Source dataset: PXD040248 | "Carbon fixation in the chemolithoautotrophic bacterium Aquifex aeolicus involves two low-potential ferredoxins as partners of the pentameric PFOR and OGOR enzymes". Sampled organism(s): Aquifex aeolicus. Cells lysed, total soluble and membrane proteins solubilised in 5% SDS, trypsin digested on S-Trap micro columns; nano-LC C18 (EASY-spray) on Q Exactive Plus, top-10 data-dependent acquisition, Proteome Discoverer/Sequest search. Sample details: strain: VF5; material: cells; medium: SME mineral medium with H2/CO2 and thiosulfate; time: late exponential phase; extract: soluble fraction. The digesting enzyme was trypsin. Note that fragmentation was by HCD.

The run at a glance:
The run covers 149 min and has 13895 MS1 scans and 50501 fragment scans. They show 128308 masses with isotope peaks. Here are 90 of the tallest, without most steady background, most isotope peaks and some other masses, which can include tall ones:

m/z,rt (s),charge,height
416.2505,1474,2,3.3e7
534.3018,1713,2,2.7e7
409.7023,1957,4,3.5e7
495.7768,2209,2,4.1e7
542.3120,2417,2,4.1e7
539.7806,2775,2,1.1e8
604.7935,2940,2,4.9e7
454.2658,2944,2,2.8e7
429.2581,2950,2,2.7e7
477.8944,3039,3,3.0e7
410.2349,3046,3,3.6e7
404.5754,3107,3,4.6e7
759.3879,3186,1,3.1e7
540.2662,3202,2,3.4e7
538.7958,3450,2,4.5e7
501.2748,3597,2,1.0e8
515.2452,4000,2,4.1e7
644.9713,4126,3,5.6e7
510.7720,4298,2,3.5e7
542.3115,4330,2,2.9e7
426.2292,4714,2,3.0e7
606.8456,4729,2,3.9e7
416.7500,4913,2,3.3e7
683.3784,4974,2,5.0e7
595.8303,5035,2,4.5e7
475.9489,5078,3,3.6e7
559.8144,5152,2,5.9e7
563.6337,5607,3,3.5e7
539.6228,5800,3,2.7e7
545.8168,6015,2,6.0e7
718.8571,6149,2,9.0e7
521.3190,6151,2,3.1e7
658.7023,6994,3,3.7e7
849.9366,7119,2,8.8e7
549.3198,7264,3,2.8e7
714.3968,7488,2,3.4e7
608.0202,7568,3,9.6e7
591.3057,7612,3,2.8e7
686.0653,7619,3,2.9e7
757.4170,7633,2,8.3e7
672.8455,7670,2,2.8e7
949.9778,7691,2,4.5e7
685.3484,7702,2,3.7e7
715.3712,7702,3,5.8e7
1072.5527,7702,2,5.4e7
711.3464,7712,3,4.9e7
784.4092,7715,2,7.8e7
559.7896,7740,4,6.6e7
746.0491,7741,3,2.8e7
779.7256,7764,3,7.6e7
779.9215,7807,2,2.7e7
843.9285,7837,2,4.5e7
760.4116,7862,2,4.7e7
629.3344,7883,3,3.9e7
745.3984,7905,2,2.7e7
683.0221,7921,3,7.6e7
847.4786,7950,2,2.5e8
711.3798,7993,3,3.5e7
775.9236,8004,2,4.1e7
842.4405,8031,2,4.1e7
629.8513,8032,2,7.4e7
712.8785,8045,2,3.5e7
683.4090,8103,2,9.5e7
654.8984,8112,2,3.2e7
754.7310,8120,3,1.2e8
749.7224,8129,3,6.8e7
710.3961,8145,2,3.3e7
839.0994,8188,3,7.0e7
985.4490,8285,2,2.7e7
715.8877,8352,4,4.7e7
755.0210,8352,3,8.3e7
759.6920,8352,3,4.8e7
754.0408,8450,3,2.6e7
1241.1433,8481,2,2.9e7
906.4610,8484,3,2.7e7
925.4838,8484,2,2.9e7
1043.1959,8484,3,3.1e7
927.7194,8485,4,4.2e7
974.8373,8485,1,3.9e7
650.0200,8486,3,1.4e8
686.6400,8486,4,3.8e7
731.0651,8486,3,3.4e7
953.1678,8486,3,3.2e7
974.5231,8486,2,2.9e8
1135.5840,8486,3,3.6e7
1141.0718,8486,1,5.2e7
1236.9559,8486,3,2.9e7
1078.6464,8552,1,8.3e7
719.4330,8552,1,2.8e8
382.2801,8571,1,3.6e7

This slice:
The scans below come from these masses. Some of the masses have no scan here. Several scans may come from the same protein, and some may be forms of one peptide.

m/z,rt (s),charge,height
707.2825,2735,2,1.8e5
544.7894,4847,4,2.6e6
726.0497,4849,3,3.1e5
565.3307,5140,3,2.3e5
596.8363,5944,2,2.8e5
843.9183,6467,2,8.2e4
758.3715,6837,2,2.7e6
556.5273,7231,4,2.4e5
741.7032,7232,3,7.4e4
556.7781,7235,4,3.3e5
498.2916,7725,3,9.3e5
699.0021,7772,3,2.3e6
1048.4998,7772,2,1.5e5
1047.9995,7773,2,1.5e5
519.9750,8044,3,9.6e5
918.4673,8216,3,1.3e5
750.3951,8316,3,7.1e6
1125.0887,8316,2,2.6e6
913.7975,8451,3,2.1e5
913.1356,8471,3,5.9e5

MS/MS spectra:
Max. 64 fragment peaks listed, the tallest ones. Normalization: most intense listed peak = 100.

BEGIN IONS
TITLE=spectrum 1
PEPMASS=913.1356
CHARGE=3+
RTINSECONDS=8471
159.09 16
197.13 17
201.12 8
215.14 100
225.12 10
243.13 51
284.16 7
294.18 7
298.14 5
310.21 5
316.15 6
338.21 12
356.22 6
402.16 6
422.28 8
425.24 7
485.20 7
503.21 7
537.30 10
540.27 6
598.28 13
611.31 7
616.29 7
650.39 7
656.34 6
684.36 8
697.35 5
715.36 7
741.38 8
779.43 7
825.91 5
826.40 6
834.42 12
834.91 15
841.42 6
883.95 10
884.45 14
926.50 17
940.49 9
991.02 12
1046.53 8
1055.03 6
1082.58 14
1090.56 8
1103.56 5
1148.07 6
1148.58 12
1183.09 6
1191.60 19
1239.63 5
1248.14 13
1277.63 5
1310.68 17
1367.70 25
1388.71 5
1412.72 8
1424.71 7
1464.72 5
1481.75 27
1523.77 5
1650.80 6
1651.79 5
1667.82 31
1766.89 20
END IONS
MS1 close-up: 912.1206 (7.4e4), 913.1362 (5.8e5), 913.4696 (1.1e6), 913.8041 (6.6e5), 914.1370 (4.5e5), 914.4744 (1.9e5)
First choice: EIISDAQTIVWNGPMGVFEIDKFK
P(correct): 99%
Competing matches: -
Assignments: 294.18 (y2) | 422.28 (y3) | 537.30 (y4) | 650.39 (y5) | 779.43 (y6) | 926.50 (y7) | 1082.58 (y9) | 1310.68 (y11) | 1367.70 (y12) | 684.36 (y12(2+)) | 1481.75 (y13) | 741.38 (y13(2+)) | 1667.82 (y14) | 834.42 (y14(2+)) | 1766.89 (y15) | 883.95 (y15(2+)) | 940.49 (y16(2+)) | 991.02 (y17(2+)) | 1055.03 (y18(2+)) | 1090.56 (y19(2+)) | 1148.07 (y20(2+)) | 1191.60 (y21(2+)) | 1248.14 (y22(2+)) | 243.13 (b2) | 356.22 (b3) | 1464.72 (y13-17) | 1650.80 (y14-17) | 825.91 (y14-17(2+)) | 1046.53 (y18-17(2+)) | 225.12 (b2-18) | 338.21 (b3-18) | 425.24 (b4-18) | 540.27 (b5-18) | 611.31 (b6-18) | 1239.63 (b11-17) | 215.14 (a2) | 201.12 (int(IS)) | 298.14 (int(ISD-18)) | 316.15 (int(ISD)) | 402.16 (int(SDAQ)) | 159.09 (imm. W) | 826.40 (y14-17(2+) iso1) | 834.91 (y14(2+) iso1) | 884.45 (y15(2+) iso1) | 1148.58 (y20(2+) iso1)

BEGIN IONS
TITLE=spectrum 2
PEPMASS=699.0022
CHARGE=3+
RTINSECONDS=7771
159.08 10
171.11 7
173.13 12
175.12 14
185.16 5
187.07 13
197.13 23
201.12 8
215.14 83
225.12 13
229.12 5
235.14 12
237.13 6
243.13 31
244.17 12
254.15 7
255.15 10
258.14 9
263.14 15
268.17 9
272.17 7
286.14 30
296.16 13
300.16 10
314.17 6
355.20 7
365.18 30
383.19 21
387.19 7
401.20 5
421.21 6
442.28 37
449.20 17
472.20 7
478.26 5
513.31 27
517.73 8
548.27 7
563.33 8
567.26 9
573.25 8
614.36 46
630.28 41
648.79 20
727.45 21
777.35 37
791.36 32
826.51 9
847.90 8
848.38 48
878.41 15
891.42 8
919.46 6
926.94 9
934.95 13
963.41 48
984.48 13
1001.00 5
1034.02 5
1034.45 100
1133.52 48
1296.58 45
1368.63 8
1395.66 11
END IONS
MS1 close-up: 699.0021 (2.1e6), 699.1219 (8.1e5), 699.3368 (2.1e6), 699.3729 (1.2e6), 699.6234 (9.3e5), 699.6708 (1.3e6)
First choice: ELASLGEVYVADAFGTC[Carbamidomethyl]HR
P(correct): 99%
Competing matches: -
Assignments: 175.12 (y1) | 472.20 (y3) | 573.25 (y4) | 630.28 (y5) | 777.35 (y6) | 848.38 (y7) | 963.41 (y8) | 1034.45 (y9) | 517.73 (y9(2+)) | 1133.52 (y10) | 567.26 (y10(2+)) | 1296.58 (y11) | 648.79 (y11(2+)) | 1395.66 (y12) | 791.36 (y14(2+)) | 847.90 (y15(2+)) | 891.42 (y16(2+)) | 926.94 (y17(2+)) | 243.13 (b2) | 314.17 (b3) | 401.20 (b4) | 225.12 (b2-18) | 296.16 (b3-18) | 383.19 (b4-18) | 215.14 (a2) | 159.08 (int(AS)) | 171.11 (int(LG)) | 173.13 (int(SL-28)) | 187.07 (int(GE)) | 201.12 (int(SL)) | 229.12 (int(EV)) | 235.14 (int(VY-28)) | 258.14 (int(SLG)) | 263.14 (int(VY)) | 286.14 (int(GEV)) | 300.16 (int(LGE)) | 387.19 (int(SLGE)) | 449.20 (int(GEVY))

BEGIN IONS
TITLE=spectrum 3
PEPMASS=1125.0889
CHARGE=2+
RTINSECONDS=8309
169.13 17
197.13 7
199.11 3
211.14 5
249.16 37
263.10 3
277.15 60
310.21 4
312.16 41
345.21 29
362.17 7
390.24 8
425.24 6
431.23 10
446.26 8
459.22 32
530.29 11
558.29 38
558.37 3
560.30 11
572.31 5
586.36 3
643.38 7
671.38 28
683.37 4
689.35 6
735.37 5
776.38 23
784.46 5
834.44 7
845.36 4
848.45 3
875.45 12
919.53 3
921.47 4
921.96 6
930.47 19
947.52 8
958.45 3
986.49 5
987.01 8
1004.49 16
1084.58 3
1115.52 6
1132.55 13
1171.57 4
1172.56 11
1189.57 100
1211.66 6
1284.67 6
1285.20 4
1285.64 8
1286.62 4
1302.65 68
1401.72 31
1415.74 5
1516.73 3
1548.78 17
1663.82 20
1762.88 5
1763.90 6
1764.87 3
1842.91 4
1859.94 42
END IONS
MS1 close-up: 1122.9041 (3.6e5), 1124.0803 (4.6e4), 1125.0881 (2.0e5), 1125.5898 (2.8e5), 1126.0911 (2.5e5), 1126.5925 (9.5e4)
First choice: LYLPVDFVIGQEVSENTPTK
P(correct): 99%
Competing matches: -
Assignments: 345.21 (y3) | 446.26 (y4) | 560.30 (y5) | 689.35 (y6) | 776.38 (y7) | 875.45 (y8) | 1004.49 (y9) | 1132.55 (y10) | 1189.57 (y11) | 1302.65 (y12) | 1401.72 (y13) | 1548.78 (y14) | 1663.82 (y15) | 1762.88 (y16) | 1859.94 (y17) | 930.47 (y17(2+)) | 987.01 (y18(2+)) | 277.15 (b2) | 390.24 (b3) | 586.36 (b5) | 848.45 (b7) | 947.52 (b8) | 986.49 (y9-18) | 1115.52 (y10-17) | 1171.57 (y11-18) | 1172.56 (y11-17) | 1842.91 (y17-17) | 921.47 (y17-18(2+)) | 921.96 (y17-17(2+)) | 683.37 (b6-18) | 249.16 (a2) | 919.53 (a8) | 169.13 (int(PV-28)) | 197.13 (int(PV)) | 199.11 (int(TP)) | 211.14 (int(LP)) | 263.10 (int(DF)) | 310.21 (int(LPV)) | 312.16 (int(PVD)) | 362.17 (int(VDF)) | 425.24 (int(LPVD)) | 459.22 (int(PVDF)) | 558.29 (int(PVDFV)) | 671.38 (int(PVDFVI))

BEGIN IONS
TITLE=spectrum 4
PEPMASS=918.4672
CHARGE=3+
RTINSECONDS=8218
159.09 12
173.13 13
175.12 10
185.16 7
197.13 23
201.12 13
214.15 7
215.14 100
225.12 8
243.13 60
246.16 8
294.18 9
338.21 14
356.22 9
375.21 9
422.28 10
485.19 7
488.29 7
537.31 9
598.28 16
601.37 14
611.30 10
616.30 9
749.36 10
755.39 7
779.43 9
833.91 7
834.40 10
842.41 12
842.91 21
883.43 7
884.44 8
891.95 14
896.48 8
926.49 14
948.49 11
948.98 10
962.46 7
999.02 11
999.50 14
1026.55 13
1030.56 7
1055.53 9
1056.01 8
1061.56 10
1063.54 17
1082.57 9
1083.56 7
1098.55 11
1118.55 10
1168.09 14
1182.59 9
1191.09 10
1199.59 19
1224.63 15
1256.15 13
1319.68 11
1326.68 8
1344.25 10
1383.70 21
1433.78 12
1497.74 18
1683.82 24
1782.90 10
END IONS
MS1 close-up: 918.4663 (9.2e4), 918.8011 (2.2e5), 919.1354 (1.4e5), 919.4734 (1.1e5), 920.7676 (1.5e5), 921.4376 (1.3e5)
Against scan 1, the neutral mass is about 15.99 Da heavier. The peaks in common include that scan's b2, b3, y2, y3, y4, y6, y7 and y9. Moved by the same mass, divided by the ion's charge: scan 1's y11 to 1326.68, y12 to 1383.70, y13 to 1497.74, y13(2+) to 749.36, y14 to 1683.82.
First choice: EIISDAQTIVWNGPM[Oxidation]GVFEIDKFK
P(correct): 99%
Competing matches: -
Assignments: 294.18 (y2) | 422.28 (y3) | 537.31 (y4) | 779.43 (y6) | 926.49 (y7) | 1082.57 (y9) | 1326.68 (y11) | 1383.70 (y12) | 1497.74 (y13) | 749.36 (y13(2+)) | 1683.82 (y14) | 842.41 (y14(2+)) | 1782.90 (y15) | 891.95 (y15(2+)) | 948.49 (y16(2+)) | 999.02 (y17(2+)) | 1098.55 (y19(2+)) | 1199.59 (y21(2+)) | 1256.15 (y22(2+)) | 243.13 (b2) | 356.22 (b3) | 833.91 (y14-17(2+)) | 883.43 (y15-17(2+)) | 1191.09 (y21-17(2+)) | 225.12 (b2-18) | 338.21 (b3-18) | 611.30 (b6-18) | 215.14 (a2) | 173.13 (int(IS-28)) | 201.12 (int(IS)) | 159.09 (imm. W) | 842.91 (y14(2+) iso1)

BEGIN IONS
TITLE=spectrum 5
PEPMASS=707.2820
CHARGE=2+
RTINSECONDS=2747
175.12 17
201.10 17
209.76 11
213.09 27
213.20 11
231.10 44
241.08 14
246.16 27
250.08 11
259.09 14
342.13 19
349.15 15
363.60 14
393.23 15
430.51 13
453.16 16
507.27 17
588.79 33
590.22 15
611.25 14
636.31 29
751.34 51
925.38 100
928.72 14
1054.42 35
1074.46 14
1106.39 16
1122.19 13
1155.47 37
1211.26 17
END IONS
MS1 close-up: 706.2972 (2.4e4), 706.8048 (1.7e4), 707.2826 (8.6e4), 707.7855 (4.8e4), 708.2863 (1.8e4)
First choice: EETEC[Propionamide]DENFAR
P(correct): 90%
Competing matches: -
Assignments: 175.12 (y1) | 246.16 (y2) | 393.23 (y3) | 507.27 (y4) | 636.31 (y5) | 751.34 (y6) | 925.38 (y7) | 1054.42 (y8) | 1155.47 (y9) | 259.09 (b2) | 241.08 (b2-18) | 342.13 (b3-18) | 231.10 (a2)

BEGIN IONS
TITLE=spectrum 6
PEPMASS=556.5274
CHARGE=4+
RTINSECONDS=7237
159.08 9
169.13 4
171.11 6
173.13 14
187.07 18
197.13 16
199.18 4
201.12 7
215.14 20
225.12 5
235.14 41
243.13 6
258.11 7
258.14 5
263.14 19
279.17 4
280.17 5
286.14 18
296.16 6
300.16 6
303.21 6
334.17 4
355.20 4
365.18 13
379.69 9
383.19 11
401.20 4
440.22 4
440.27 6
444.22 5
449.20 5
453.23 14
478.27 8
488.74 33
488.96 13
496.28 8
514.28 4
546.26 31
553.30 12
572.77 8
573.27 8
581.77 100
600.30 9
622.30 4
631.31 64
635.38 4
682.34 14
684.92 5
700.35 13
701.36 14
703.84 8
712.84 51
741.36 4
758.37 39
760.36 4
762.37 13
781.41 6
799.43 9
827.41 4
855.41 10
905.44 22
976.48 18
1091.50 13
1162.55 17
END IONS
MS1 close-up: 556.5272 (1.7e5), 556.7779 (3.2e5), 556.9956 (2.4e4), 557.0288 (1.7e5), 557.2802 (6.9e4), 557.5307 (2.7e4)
Relative to scan 2, the neutral mass is about 128.10 Da heavier. Recurring here: that scan's b2 and b4. Shifted by that mass: scan 2's y1 to 303.21 (y2 here), y3 to 600.30 (y4 here), y4 to 701.36 (y5 here), y5 to 758.37 (y6 here), y6 to 905.44 (y7 here).
First choice: ELASLGEVYVADAFGTC[Carbamidomethyl]HRK
P(correct): 99%
Competing matches: -
Assignments: 303.21 (y2) | 440.27 (y3) | 600.30 (y4) | 701.36 (y5) | 758.37 (y6) | 379.69 (y6(2+)) | 905.44 (y7) | 453.23 (y7(2+)) | 976.48 (y8) | 488.74 (y8(2+)) | 1091.50 (y9) | 546.26 (y9(2+)) | 1162.55 (y10) | 581.77 (y10(2+)) | 631.31 (y11(2+)) | 712.84 (y12(2+)) | 762.37 (y13(2+)) | 855.41 (y15(2+)) | 243.13 (b2) | 401.20 (b4) | 514.28 (b5) | 700.35 (b7) | 799.43 (b8) | 444.22 (y7-18(2+)) | 572.77 (y10-18(2+)) | 573.27 (y10-17(2+)) | 622.30 (y11-18(2+)) | 703.84 (y12-18(2+)) | 225.12 (b2-18) | 296.16 (b3-18) | 383.19 (b4-18) | 496.28 (b5-18) | 553.30 (b6-18) | 682.34 (b7-18) | 781.41 (b8-18) | 215.14 (a2) | 159.08 (int(AS)) | 171.11 (int(LG)) | 173.13 (int(SL-28)) | 187.07 (int(GE)) | 201.12 (int(SL)) | 235.14 (int(VY-28)) | 258.11 (int(ADA)) | 258.14 (int(SLG)) | 263.14 (int(VY)) | 286.14 (int(GEV)) | 300.16 (int(LGE)) | 334.17 (int(YVA)) | 449.20 (int(GEVY))

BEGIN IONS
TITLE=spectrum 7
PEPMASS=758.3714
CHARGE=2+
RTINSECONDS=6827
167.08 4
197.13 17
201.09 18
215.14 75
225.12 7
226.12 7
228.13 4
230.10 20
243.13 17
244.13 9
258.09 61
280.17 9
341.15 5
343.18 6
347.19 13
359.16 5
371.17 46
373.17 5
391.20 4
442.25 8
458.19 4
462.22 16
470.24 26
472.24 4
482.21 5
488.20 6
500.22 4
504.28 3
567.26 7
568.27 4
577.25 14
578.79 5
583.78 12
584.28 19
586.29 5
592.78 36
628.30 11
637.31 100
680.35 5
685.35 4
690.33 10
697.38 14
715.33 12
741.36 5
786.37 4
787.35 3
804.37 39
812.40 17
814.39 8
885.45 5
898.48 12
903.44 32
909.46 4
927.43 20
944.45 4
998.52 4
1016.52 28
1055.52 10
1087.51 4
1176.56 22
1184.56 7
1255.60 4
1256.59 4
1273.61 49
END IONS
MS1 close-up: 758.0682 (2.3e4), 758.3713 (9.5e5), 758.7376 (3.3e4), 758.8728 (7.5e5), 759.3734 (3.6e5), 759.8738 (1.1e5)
First choice: ELPC[Carbamidomethyl]LVNLDDKEA
P(correct): 99%
Competing matches: -
Assignments: 347.19 (y3) | 462.22 (y4) | 577.25 (y5) | 690.33 (y6) | 804.37 (y7) | 903.44 (y8) | 1016.52 (y9) | 1176.56 (y10) | 1273.61 (y11) | 637.31 (y11(2+)) | 243.13 (b2) | 500.22 (b4) | 201.09 (y2-18) | 786.37 (y7-18) | 787.35 (y7-17) | 998.52 (y9-18) | 1255.60 (y11-18) | 1256.59 (y11-17) | 628.30 (y11-18(2+)) | 225.12 (b2-18) | 482.21 (b4-18) | 215.14 (a2) | 228.13 (int(NL)) | 230.10 (int(PC[Carbamidomethyl]-28)) | 244.13 (int(DK)) | 258.09 (int(PC[Carbamidomethyl])) | 359.16 (int(DDK)) | 371.17 (int(LPC[Carbamidomethyl])) | 373.17 (int(DKE)) | 458.19 (int(NLDD)) | 470.24 (int(PC[Carbamidomethyl]LV)) | 472.24 (int(LDDK)) | 488.20 (int(DDKE)) | 584.28 (int(PC[Carbamidomethyl]LVN))

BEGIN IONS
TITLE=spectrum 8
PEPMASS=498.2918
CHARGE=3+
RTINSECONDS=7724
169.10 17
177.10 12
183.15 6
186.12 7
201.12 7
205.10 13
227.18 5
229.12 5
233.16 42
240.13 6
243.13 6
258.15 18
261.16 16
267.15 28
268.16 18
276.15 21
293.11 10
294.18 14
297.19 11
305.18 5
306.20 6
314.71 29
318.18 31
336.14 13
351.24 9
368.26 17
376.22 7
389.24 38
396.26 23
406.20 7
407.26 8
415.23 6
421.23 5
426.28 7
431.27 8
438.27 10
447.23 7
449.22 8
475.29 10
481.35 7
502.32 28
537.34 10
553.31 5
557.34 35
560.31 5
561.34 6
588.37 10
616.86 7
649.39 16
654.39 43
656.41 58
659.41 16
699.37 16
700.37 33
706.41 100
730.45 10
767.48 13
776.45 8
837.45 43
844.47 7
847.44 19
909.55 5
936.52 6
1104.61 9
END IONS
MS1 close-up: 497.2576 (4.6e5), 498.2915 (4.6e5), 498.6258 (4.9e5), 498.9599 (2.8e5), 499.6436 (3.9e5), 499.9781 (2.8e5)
First choice: FLKPAVMGFLLEK
P(correct): 99%
Competing matches: -
Assignments: 276.15 (y2) | 389.24 (y3) | 502.32 (y4) | 649.39 (y5) | 706.41 (y6) | 837.45 (y7) | 936.52 (y8) | 616.86 (y11(2+)) | 261.16 (b2) | 557.34 (b5) | 656.41 (b6) | 844.47 (b8) | 258.15 (y2-18) | 186.12 (b3-18(2+)) | 233.16 (a2) | 169.10 (int(PA)) | 177.10 (int(GF-28)) | 205.10 (int(GF)) | 227.18 (int(LL)) | 243.13 (int(LE)) | 268.16 (int(PAV)) | 297.19 (int(KPA)) | 318.18 (int(GFL)) | 336.14 (int(MGF)) | 396.26 (int(KPAV)) | 431.27 (int(GFLL)) | 449.22 (int(MGFL))

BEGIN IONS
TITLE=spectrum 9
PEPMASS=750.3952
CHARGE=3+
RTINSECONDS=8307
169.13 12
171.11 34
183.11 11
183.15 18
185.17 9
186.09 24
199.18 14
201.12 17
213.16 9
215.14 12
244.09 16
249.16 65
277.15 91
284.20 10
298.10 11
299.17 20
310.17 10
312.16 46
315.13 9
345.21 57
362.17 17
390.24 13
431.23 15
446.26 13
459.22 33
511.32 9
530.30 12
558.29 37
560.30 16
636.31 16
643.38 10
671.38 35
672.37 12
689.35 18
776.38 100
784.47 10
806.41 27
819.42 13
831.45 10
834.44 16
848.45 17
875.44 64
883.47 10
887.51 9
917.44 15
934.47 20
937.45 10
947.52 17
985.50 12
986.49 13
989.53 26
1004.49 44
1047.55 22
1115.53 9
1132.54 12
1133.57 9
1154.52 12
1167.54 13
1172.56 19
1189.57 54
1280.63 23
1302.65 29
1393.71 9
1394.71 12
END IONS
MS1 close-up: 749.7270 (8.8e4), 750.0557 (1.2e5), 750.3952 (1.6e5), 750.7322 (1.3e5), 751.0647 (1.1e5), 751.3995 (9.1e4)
The same neutral mass as scan 3, in a different charge state and at about the same time. Recurring here: scan 3's y5, y6, y7, y8, y9, y10, y11 and y12.
First choice: LYLPVDFVIGQEVSENTPTK
P(correct): 99%
Competing matches: -
Assignments: 345.21 (y3) | 446.26 (y4) | 560.30 (y5) | 689.35 (y6) | 776.38 (y7) | 875.44 (y8) | 1004.49 (y9) | 1132.54 (y10) | 1189.57 (y11) | 1302.65 (y12) | 277.15 (b2) | 390.24 (b3) | 848.45 (b7) | 947.52 (b8) | 1115.53 (y10-17) | 249.16 (a2) | 171.11 (int(IG)) | 185.17 (int(VI-28)) | 186.09 (int(GQ)) | 213.16 (int(VI)) | 244.09 (int(EN)) | 299.17 (int(IGQ)) | 312.16 (int(PVD)) | 315.13 (int(GQE)) | 362.17 (int(VDF)) | 459.22 (int(PVDF)) | 558.29 (int(PVDFV)) | 671.38 (int(PVDFVI))

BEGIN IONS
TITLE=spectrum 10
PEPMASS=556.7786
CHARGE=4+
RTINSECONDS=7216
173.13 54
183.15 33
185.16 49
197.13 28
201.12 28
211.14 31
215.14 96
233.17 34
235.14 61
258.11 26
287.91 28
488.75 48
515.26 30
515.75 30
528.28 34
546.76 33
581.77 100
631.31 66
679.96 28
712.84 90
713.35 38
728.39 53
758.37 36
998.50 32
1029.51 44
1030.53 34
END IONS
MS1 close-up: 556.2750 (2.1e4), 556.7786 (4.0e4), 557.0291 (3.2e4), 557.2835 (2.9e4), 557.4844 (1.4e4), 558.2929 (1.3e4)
First choice: ELASLGEVYVADAFGTC[Carbamidomethyl]HRK via the M+1 peak
P(correct): 90%
Competing matches: -
Assignments: 758.37 (y6) | 488.75 (y8(2+)) | 581.77 (y10(2+)) | 631.31 (y11(2+)) | 712.84 (y12(2+)) | 215.14 (a2)

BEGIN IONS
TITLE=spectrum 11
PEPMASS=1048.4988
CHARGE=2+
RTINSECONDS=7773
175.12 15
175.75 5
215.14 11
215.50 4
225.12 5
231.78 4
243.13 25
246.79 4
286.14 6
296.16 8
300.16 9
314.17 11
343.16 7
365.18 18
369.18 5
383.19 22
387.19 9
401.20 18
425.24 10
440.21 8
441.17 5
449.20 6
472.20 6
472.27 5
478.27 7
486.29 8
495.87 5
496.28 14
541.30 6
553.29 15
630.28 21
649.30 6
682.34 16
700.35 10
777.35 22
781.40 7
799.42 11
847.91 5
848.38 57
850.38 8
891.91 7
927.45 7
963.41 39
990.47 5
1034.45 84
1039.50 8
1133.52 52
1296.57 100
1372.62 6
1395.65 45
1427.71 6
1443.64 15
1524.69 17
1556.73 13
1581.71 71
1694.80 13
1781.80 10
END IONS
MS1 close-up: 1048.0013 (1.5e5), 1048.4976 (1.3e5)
First choice: ELASLGEVYVADAFGTC[Carbamidomethyl]HR via the M+1 peak
P(correct): 99%
Competing matches: -
Assignments: 175.12 (y1) | 472.20 (y3) | 630.28 (y5) | 777.35 (y6) | 848.38 (y7) | 963.41 (y8) | 1034.45 (y9) | 1133.52 (y10) | 1296.57 (y11) | 1395.65 (y12) | 1524.69 (y13) | 1581.71 (y14) | 1694.80 (y15) | 243.13 (b2) | 314.17 (b3) | 401.20 (b4) | 700.35 (b7) | 799.42 (b8) | 225.12 (b2-18) | 296.16 (b3-18) | 383.19 (b4-18) | 496.28 (b5-18) | 553.29 (b6-18) | 682.34 (b7-18) | 781.40 (b8-18) | 215.14 (a2) | 286.14 (int(GEV)) | 300.16 (int(LGE)) | 387.19 (int(SLGE)) | 449.20 (int(GEVY))

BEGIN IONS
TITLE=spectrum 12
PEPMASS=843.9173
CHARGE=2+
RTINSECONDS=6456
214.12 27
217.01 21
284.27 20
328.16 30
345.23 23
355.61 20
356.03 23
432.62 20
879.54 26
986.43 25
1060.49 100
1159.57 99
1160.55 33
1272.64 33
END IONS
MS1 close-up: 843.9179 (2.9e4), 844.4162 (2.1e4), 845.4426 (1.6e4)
First choice: [Carbamidomethyl]-VGNSLVEDDLQDVAR
P(correct): 70%
Competing matches: -
Assignments: 345.23 (y3) | 1060.49 (y9) | 1159.57 (y10) | 1272.64 (y11) | 214.12 (b2) | 328.16 (b3)

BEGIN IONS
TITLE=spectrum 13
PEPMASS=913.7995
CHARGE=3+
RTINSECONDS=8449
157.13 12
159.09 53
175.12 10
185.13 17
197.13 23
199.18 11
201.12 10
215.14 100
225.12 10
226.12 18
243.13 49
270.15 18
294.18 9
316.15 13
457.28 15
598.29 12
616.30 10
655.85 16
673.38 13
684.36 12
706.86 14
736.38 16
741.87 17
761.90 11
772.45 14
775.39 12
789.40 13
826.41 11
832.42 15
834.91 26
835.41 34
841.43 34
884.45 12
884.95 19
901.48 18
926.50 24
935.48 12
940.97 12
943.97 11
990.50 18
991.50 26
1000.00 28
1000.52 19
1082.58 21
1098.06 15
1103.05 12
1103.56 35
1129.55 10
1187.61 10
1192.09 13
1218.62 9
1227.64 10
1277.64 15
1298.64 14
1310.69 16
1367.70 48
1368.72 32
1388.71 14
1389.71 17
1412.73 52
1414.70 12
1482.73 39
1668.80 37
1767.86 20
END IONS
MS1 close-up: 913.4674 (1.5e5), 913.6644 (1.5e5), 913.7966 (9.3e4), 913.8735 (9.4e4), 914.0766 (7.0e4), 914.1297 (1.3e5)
First choice: EIISDAQTIVWN[Deamidated]GPMGVFEIDKFK via the M+1 peak
P(correct): 80%
Competing matches: -
Assignments: 294.18 (y2) | 926.50 (y7) | 1082.58 (y9) | 1310.69 (y11) | 655.85 (y11(2+)) | 1367.70 (y12) | 684.36 (y12(2+)) | 1482.73 (y13) | 741.87 (y13(2+)) | 1668.80 (y14) | 834.91 (y14(2+)) | 1767.86 (y15) | 884.45 (y15(2+)) | 940.97 (y16(2+)) | 991.50 (y17(2+)) | 1192.09 (y21(2+)) | 243.13 (b2) | 225.12 (b2-18) | 215.14 (a2) | 201.12 (int(IS)) | 316.15 (int(ISD)) | 159.09 (imm. W) | 835.41 (y14(2+) iso1) | 884.95 (y15(2+) iso1)

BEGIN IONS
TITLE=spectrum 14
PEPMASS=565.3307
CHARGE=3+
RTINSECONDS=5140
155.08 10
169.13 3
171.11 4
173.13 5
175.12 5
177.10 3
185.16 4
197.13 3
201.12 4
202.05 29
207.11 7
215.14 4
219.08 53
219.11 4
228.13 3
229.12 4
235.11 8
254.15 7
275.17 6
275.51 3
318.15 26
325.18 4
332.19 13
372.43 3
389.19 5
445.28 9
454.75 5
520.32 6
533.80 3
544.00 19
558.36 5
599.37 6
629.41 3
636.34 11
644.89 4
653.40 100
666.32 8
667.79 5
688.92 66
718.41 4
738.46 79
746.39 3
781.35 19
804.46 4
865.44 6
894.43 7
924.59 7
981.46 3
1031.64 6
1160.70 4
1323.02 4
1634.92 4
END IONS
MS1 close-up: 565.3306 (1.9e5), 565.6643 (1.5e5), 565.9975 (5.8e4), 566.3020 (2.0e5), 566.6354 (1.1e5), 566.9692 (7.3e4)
First choice: AM[Oxidation]VAPQRPVVAILGGAK
P(correct): 99%
Competing matches: -
Assignments: 275.17 (y3) | 332.19 (y4) | 445.28 (y5) | 558.36 (y6) | 629.41 (y7) | 924.59 (y10) | 653.40 (y13(2+)) | 688.92 (y14(2+)) | 738.46 (y15(2+)) | 219.08 (b2) | 318.15 (b3) | 389.19 (b4) | 201.12 (y2-17) | 644.89 (y13-17(2+)) | 155.08 (b2-64) | 254.15 (b3-64) | 325.18 (b4-64) | 544.00 (prec-64(3+)) | 169.13 (int(PV-28)) | 171.11 (int(VA)) | 197.13 (int(PV)) | 228.13 (int(LGG))

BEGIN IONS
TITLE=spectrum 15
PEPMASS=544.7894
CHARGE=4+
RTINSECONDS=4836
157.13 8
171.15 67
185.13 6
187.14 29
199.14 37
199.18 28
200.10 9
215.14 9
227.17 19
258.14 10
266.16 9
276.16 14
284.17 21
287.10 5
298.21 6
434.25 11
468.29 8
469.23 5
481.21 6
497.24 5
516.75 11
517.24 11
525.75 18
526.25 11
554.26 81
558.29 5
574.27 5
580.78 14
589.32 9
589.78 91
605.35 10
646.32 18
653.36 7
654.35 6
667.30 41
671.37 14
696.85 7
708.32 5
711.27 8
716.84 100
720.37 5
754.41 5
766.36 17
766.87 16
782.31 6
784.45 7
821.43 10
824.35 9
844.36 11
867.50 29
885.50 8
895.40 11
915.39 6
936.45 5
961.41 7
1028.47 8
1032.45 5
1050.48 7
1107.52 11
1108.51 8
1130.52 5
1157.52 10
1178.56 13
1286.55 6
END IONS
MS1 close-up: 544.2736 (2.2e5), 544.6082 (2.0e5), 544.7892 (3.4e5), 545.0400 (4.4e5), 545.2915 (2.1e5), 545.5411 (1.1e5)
First choice: LLAQSSALTIAGGGDTDHAIHK
P(correct): 99%
Competing matches: -
Assignments: 284.17 (y2) | 468.29 (y4) | 605.35 (y5) | 720.37 (y6) | 821.43 (y7) | 936.45 (y8) | 497.24 (y9(2+)) | 1050.48 (y10) | 525.75 (y10(2+)) | 1107.52 (y11) | 554.26 (y11(2+)) | 1178.56 (y12) | 589.78 (y12(2+)) | 646.32 (y13(2+)) | 696.85 (y14(2+)) | 227.17 (b2) | 298.21 (b3) | 671.37 (b7) | 784.45 (b8) | 885.50 (b9) | 266.16 (y2-18) | 516.75 (y10-18(2+)) | 517.24 (y10-17(2+)) | 580.78 (y12-18(2+)) | 653.36 (b7-18) | 654.35 (b7-17) | 867.50 (b9-18) | 199.18 (a2) | 157.13 (int(LA-28)) | 185.13 (int(LA)) | 187.14 (int(LT-28)) | 200.10 (int(AQ)) | 215.14 (int(LT)) | 287.10 (int(GGGD))

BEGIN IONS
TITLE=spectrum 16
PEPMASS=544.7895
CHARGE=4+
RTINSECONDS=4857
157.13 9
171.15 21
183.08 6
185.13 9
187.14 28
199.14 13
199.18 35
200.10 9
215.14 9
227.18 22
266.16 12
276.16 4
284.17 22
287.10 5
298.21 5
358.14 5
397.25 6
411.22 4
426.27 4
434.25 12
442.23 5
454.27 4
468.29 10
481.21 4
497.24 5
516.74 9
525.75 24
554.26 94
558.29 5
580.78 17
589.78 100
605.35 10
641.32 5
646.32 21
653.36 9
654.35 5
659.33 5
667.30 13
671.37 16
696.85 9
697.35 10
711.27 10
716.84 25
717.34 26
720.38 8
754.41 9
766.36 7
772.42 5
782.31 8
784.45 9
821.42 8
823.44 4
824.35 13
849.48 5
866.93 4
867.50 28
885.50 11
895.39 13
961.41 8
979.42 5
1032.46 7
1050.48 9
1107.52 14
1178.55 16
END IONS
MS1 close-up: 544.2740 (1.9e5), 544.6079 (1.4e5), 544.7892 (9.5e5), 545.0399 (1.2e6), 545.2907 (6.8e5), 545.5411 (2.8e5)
Same precursor as scan 15 and at about the same time. Recurring here: that scan's y9(2+), y10(2+), y11, y11(2+), y12, y12(2+), y13(2+) and y14(2+).
First choice: LLAQSSALTIAGGGDTDHAIHK
P(correct): 99%
Competing matches: -
Assignments: 284.17 (y2) | 397.25 (y3) | 468.29 (y4) | 605.35 (y5) | 720.38 (y6) | 821.42 (y7) | 411.22 (y7(2+)) | 497.24 (y9(2+)) | 525.75 (y10(2+)) | 1107.52 (y11) | 554.26 (y11(2+)) | 1178.55 (y12) | 589.78 (y12(2+)) | 646.32 (y13(2+)) | 696.85 (y14(2+)) | 227.18 (b2) | 298.21 (b3) | 426.27 (b4) | 671.37 (b7) | 784.45 (b8) | 885.50 (b9) | 266.16 (y2-18) | 516.74 (y10-18(2+)) | 580.78 (y12-18(2+)) | 866.93 (y18-18(2+)) | 653.36 (b7-18) | 867.50 (b9-18) | 199.18 (a2) | 157.13 (int(LA-28)) | 185.13 (int(LA)) | 187.14 (int(LT-28)) | 200.10 (int(AQ)) | 215.14 (int(LT)) | 287.10 (int(GGGD)) | 697.35 (y14(2+) iso1)

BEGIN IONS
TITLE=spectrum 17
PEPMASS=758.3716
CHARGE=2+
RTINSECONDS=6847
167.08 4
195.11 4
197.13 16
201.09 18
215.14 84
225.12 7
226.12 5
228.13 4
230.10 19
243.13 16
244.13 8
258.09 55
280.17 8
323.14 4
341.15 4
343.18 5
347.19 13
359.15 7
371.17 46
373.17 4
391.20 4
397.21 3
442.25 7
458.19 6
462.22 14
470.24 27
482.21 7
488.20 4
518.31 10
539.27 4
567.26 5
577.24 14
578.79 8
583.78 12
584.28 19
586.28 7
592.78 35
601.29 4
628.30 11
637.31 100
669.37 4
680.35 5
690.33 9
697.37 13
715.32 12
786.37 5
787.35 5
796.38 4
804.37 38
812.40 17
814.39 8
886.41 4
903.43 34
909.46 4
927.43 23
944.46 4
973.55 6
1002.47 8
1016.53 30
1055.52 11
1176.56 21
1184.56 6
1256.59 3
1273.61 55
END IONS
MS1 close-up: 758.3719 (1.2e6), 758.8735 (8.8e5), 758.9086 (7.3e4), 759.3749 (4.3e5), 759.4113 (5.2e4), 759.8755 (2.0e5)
Same precursor as scan 7 and at about the same time. Shared peaks include scan 7's y4, y5, y6, y7, y9, y10, y11 and y11(2+).
First choice: ELPC[Carbamidomethyl]LVNLDDKEA
P(correct): 99%
Competing matches: -
Assignments: 347.19 (y3) | 462.22 (y4) | 577.24 (y5) | 690.33 (y6) | 804.37 (y7) | 1016.53 (y9) | 1176.56 (y10) | 1273.61 (y11) | 637.31 (y11(2+)) | 243.13 (b2) | 201.09 (y2-18) | 786.37 (y7-18) | 787.35 (y7-17) | 886.41 (y8-17) | 1256.59 (y11-17) | 628.30 (y11-18(2+)) | 225.12 (b2-18) | 482.21 (b4-18) | 215.14 (a2) | 228.13 (int(NL)) | 230.10 (int(PC[Carbamidomethyl]-28)) | 244.13 (int(DK)) | 258.09 (int(PC[Carbamidomethyl])) | 359.15 (int(DDK)) | 371.17 (int(LPC[Carbamidomethyl])) | 373.17 (int(DKE)) | 458.19 (int(NLDD)) | 470.24 (int(PC[Carbamidomethyl]LV)) | 488.20 (int(DDKE)) | 584.28 (int(PC[Carbamidomethyl]LVN)) | 697.37 (int(PC[Carbamidomethyl]LVNL))

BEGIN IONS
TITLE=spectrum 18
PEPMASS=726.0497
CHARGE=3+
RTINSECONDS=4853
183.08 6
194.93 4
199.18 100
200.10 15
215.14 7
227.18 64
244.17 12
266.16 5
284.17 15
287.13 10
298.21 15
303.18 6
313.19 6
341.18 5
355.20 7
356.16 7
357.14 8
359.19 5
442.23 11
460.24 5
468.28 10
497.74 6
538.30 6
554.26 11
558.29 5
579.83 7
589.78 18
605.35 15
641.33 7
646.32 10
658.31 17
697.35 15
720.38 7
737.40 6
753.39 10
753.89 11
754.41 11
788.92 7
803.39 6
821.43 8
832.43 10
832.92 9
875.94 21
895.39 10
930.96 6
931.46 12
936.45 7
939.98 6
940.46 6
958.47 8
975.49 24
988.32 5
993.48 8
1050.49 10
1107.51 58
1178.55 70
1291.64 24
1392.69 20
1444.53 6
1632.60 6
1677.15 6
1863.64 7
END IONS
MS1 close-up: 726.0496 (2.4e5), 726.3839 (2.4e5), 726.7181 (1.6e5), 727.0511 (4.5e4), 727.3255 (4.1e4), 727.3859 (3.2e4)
Same neutral mass as scan 15, at another charge and at about the same time. The peaks in common include that scan's y7, y8, y10, y11, y11(2+), y12, y12(2+) and y13(2+).
First choice: LLAQSSALTIAGGGDTDHAIHK
P(correct): 99%
Competing matches: -
Assignments: 284.17 (y2) | 605.35 (y5) | 303.18 (y5(2+)) | 720.38 (y6) | 821.43 (y7) | 936.45 (y8) | 993.48 (y9) | 1050.49 (y10) | 1107.51 (y11) | 554.26 (y11(2+)) | 1178.55 (y12) | 589.78 (y12(2+)) | 1291.64 (y13) | 646.32 (y13(2+)) | 1392.69 (y14) | 753.39 (y15(2+)) | 788.92 (y16(2+)) | 832.43 (y17(2+)) | 875.94 (y18(2+)) | 939.98 (y19(2+)) | 975.49 (y20(2+)) | 227.18 (b2) | 298.21 (b3) | 266.16 (y2-18) | 930.96 (y19-18(2+)) | 931.46 (y19-17(2+)) | 199.18 (a2) | 200.10 (int(AQ)) | 215.14 (int(LT)) | 287.13 (int(AQS)) | 313.19 (int(LAQ)) | 359.19 (int(SSAL)) | 753.89 (y15(2+) iso1)

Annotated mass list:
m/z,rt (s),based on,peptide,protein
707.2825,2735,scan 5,EETEC[Propionamide]DENFAR,pgk
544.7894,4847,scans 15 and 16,LLAQSSALTIAGGGDTDHAIHK,pgk
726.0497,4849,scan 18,LLAQSSALTIAGGGDTDHAIHK,pgk
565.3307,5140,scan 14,AM[Oxidation]VAPQRPVVAILGGAK,pgk
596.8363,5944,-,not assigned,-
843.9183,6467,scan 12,[Carbamidomethyl]-VGNSLVEDDLQDVAR (uncertain),"pgk, if the peptide is right"
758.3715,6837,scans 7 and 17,ELPC[Carbamidomethyl]LVNLDDKEA,pgk
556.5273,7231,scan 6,ELASLGEVYVADAFGTC[Carbamidomethyl]HRK,pgk
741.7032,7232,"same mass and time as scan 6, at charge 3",ELASLGEVYVADAFGTC[Carbamidomethyl]HRK,pgk
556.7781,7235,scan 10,ELASLGEVYVADAFGTC[Carbamidomethyl]HRK via the M+1 peak,pgk
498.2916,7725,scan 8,FLKPAVMGFLLEK,pgk
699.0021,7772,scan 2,ELASLGEVYVADAFGTC[Carbamidomethyl]HR,pgk
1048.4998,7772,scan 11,ELASLGEVYVADAFGTC[Carbamidomethyl]HR via the M+1 peak,pgk
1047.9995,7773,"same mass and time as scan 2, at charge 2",ELASLGEVYVADAFGTC[Carbamidomethyl]HR,pgk
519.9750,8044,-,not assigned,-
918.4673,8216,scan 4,EIISDAQTIVWNGPM[Oxidation]GVFEIDKFK,pgk
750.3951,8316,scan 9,LYLPVDFVIGQEVSENTPTK,pgk
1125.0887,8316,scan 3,LYLPVDFVIGQEVSENTPTK,pgk
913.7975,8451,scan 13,EIISDAQTIVWN[Deamidated]GPMGVFEIDKFK via the M+1 peak (uncertain),"pgk, if the peptide is right"
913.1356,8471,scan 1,EIISDAQTIVWNGPMGVFEIDKFK,pgk

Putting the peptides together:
- Scans 1, 2, 3, 4, 5, 6, 7, 8, 9, 10, 11, 14, 15, 16, 17 and 18: 9 peptides of Phosphoglycerate kinase (pgk, O66519). These scans cover residues 123-153, 163-175, 183-199, 262-281, 307-330, 339-360 and 385-397 of its 397 residues. Scans 12 and 13 may belong here too.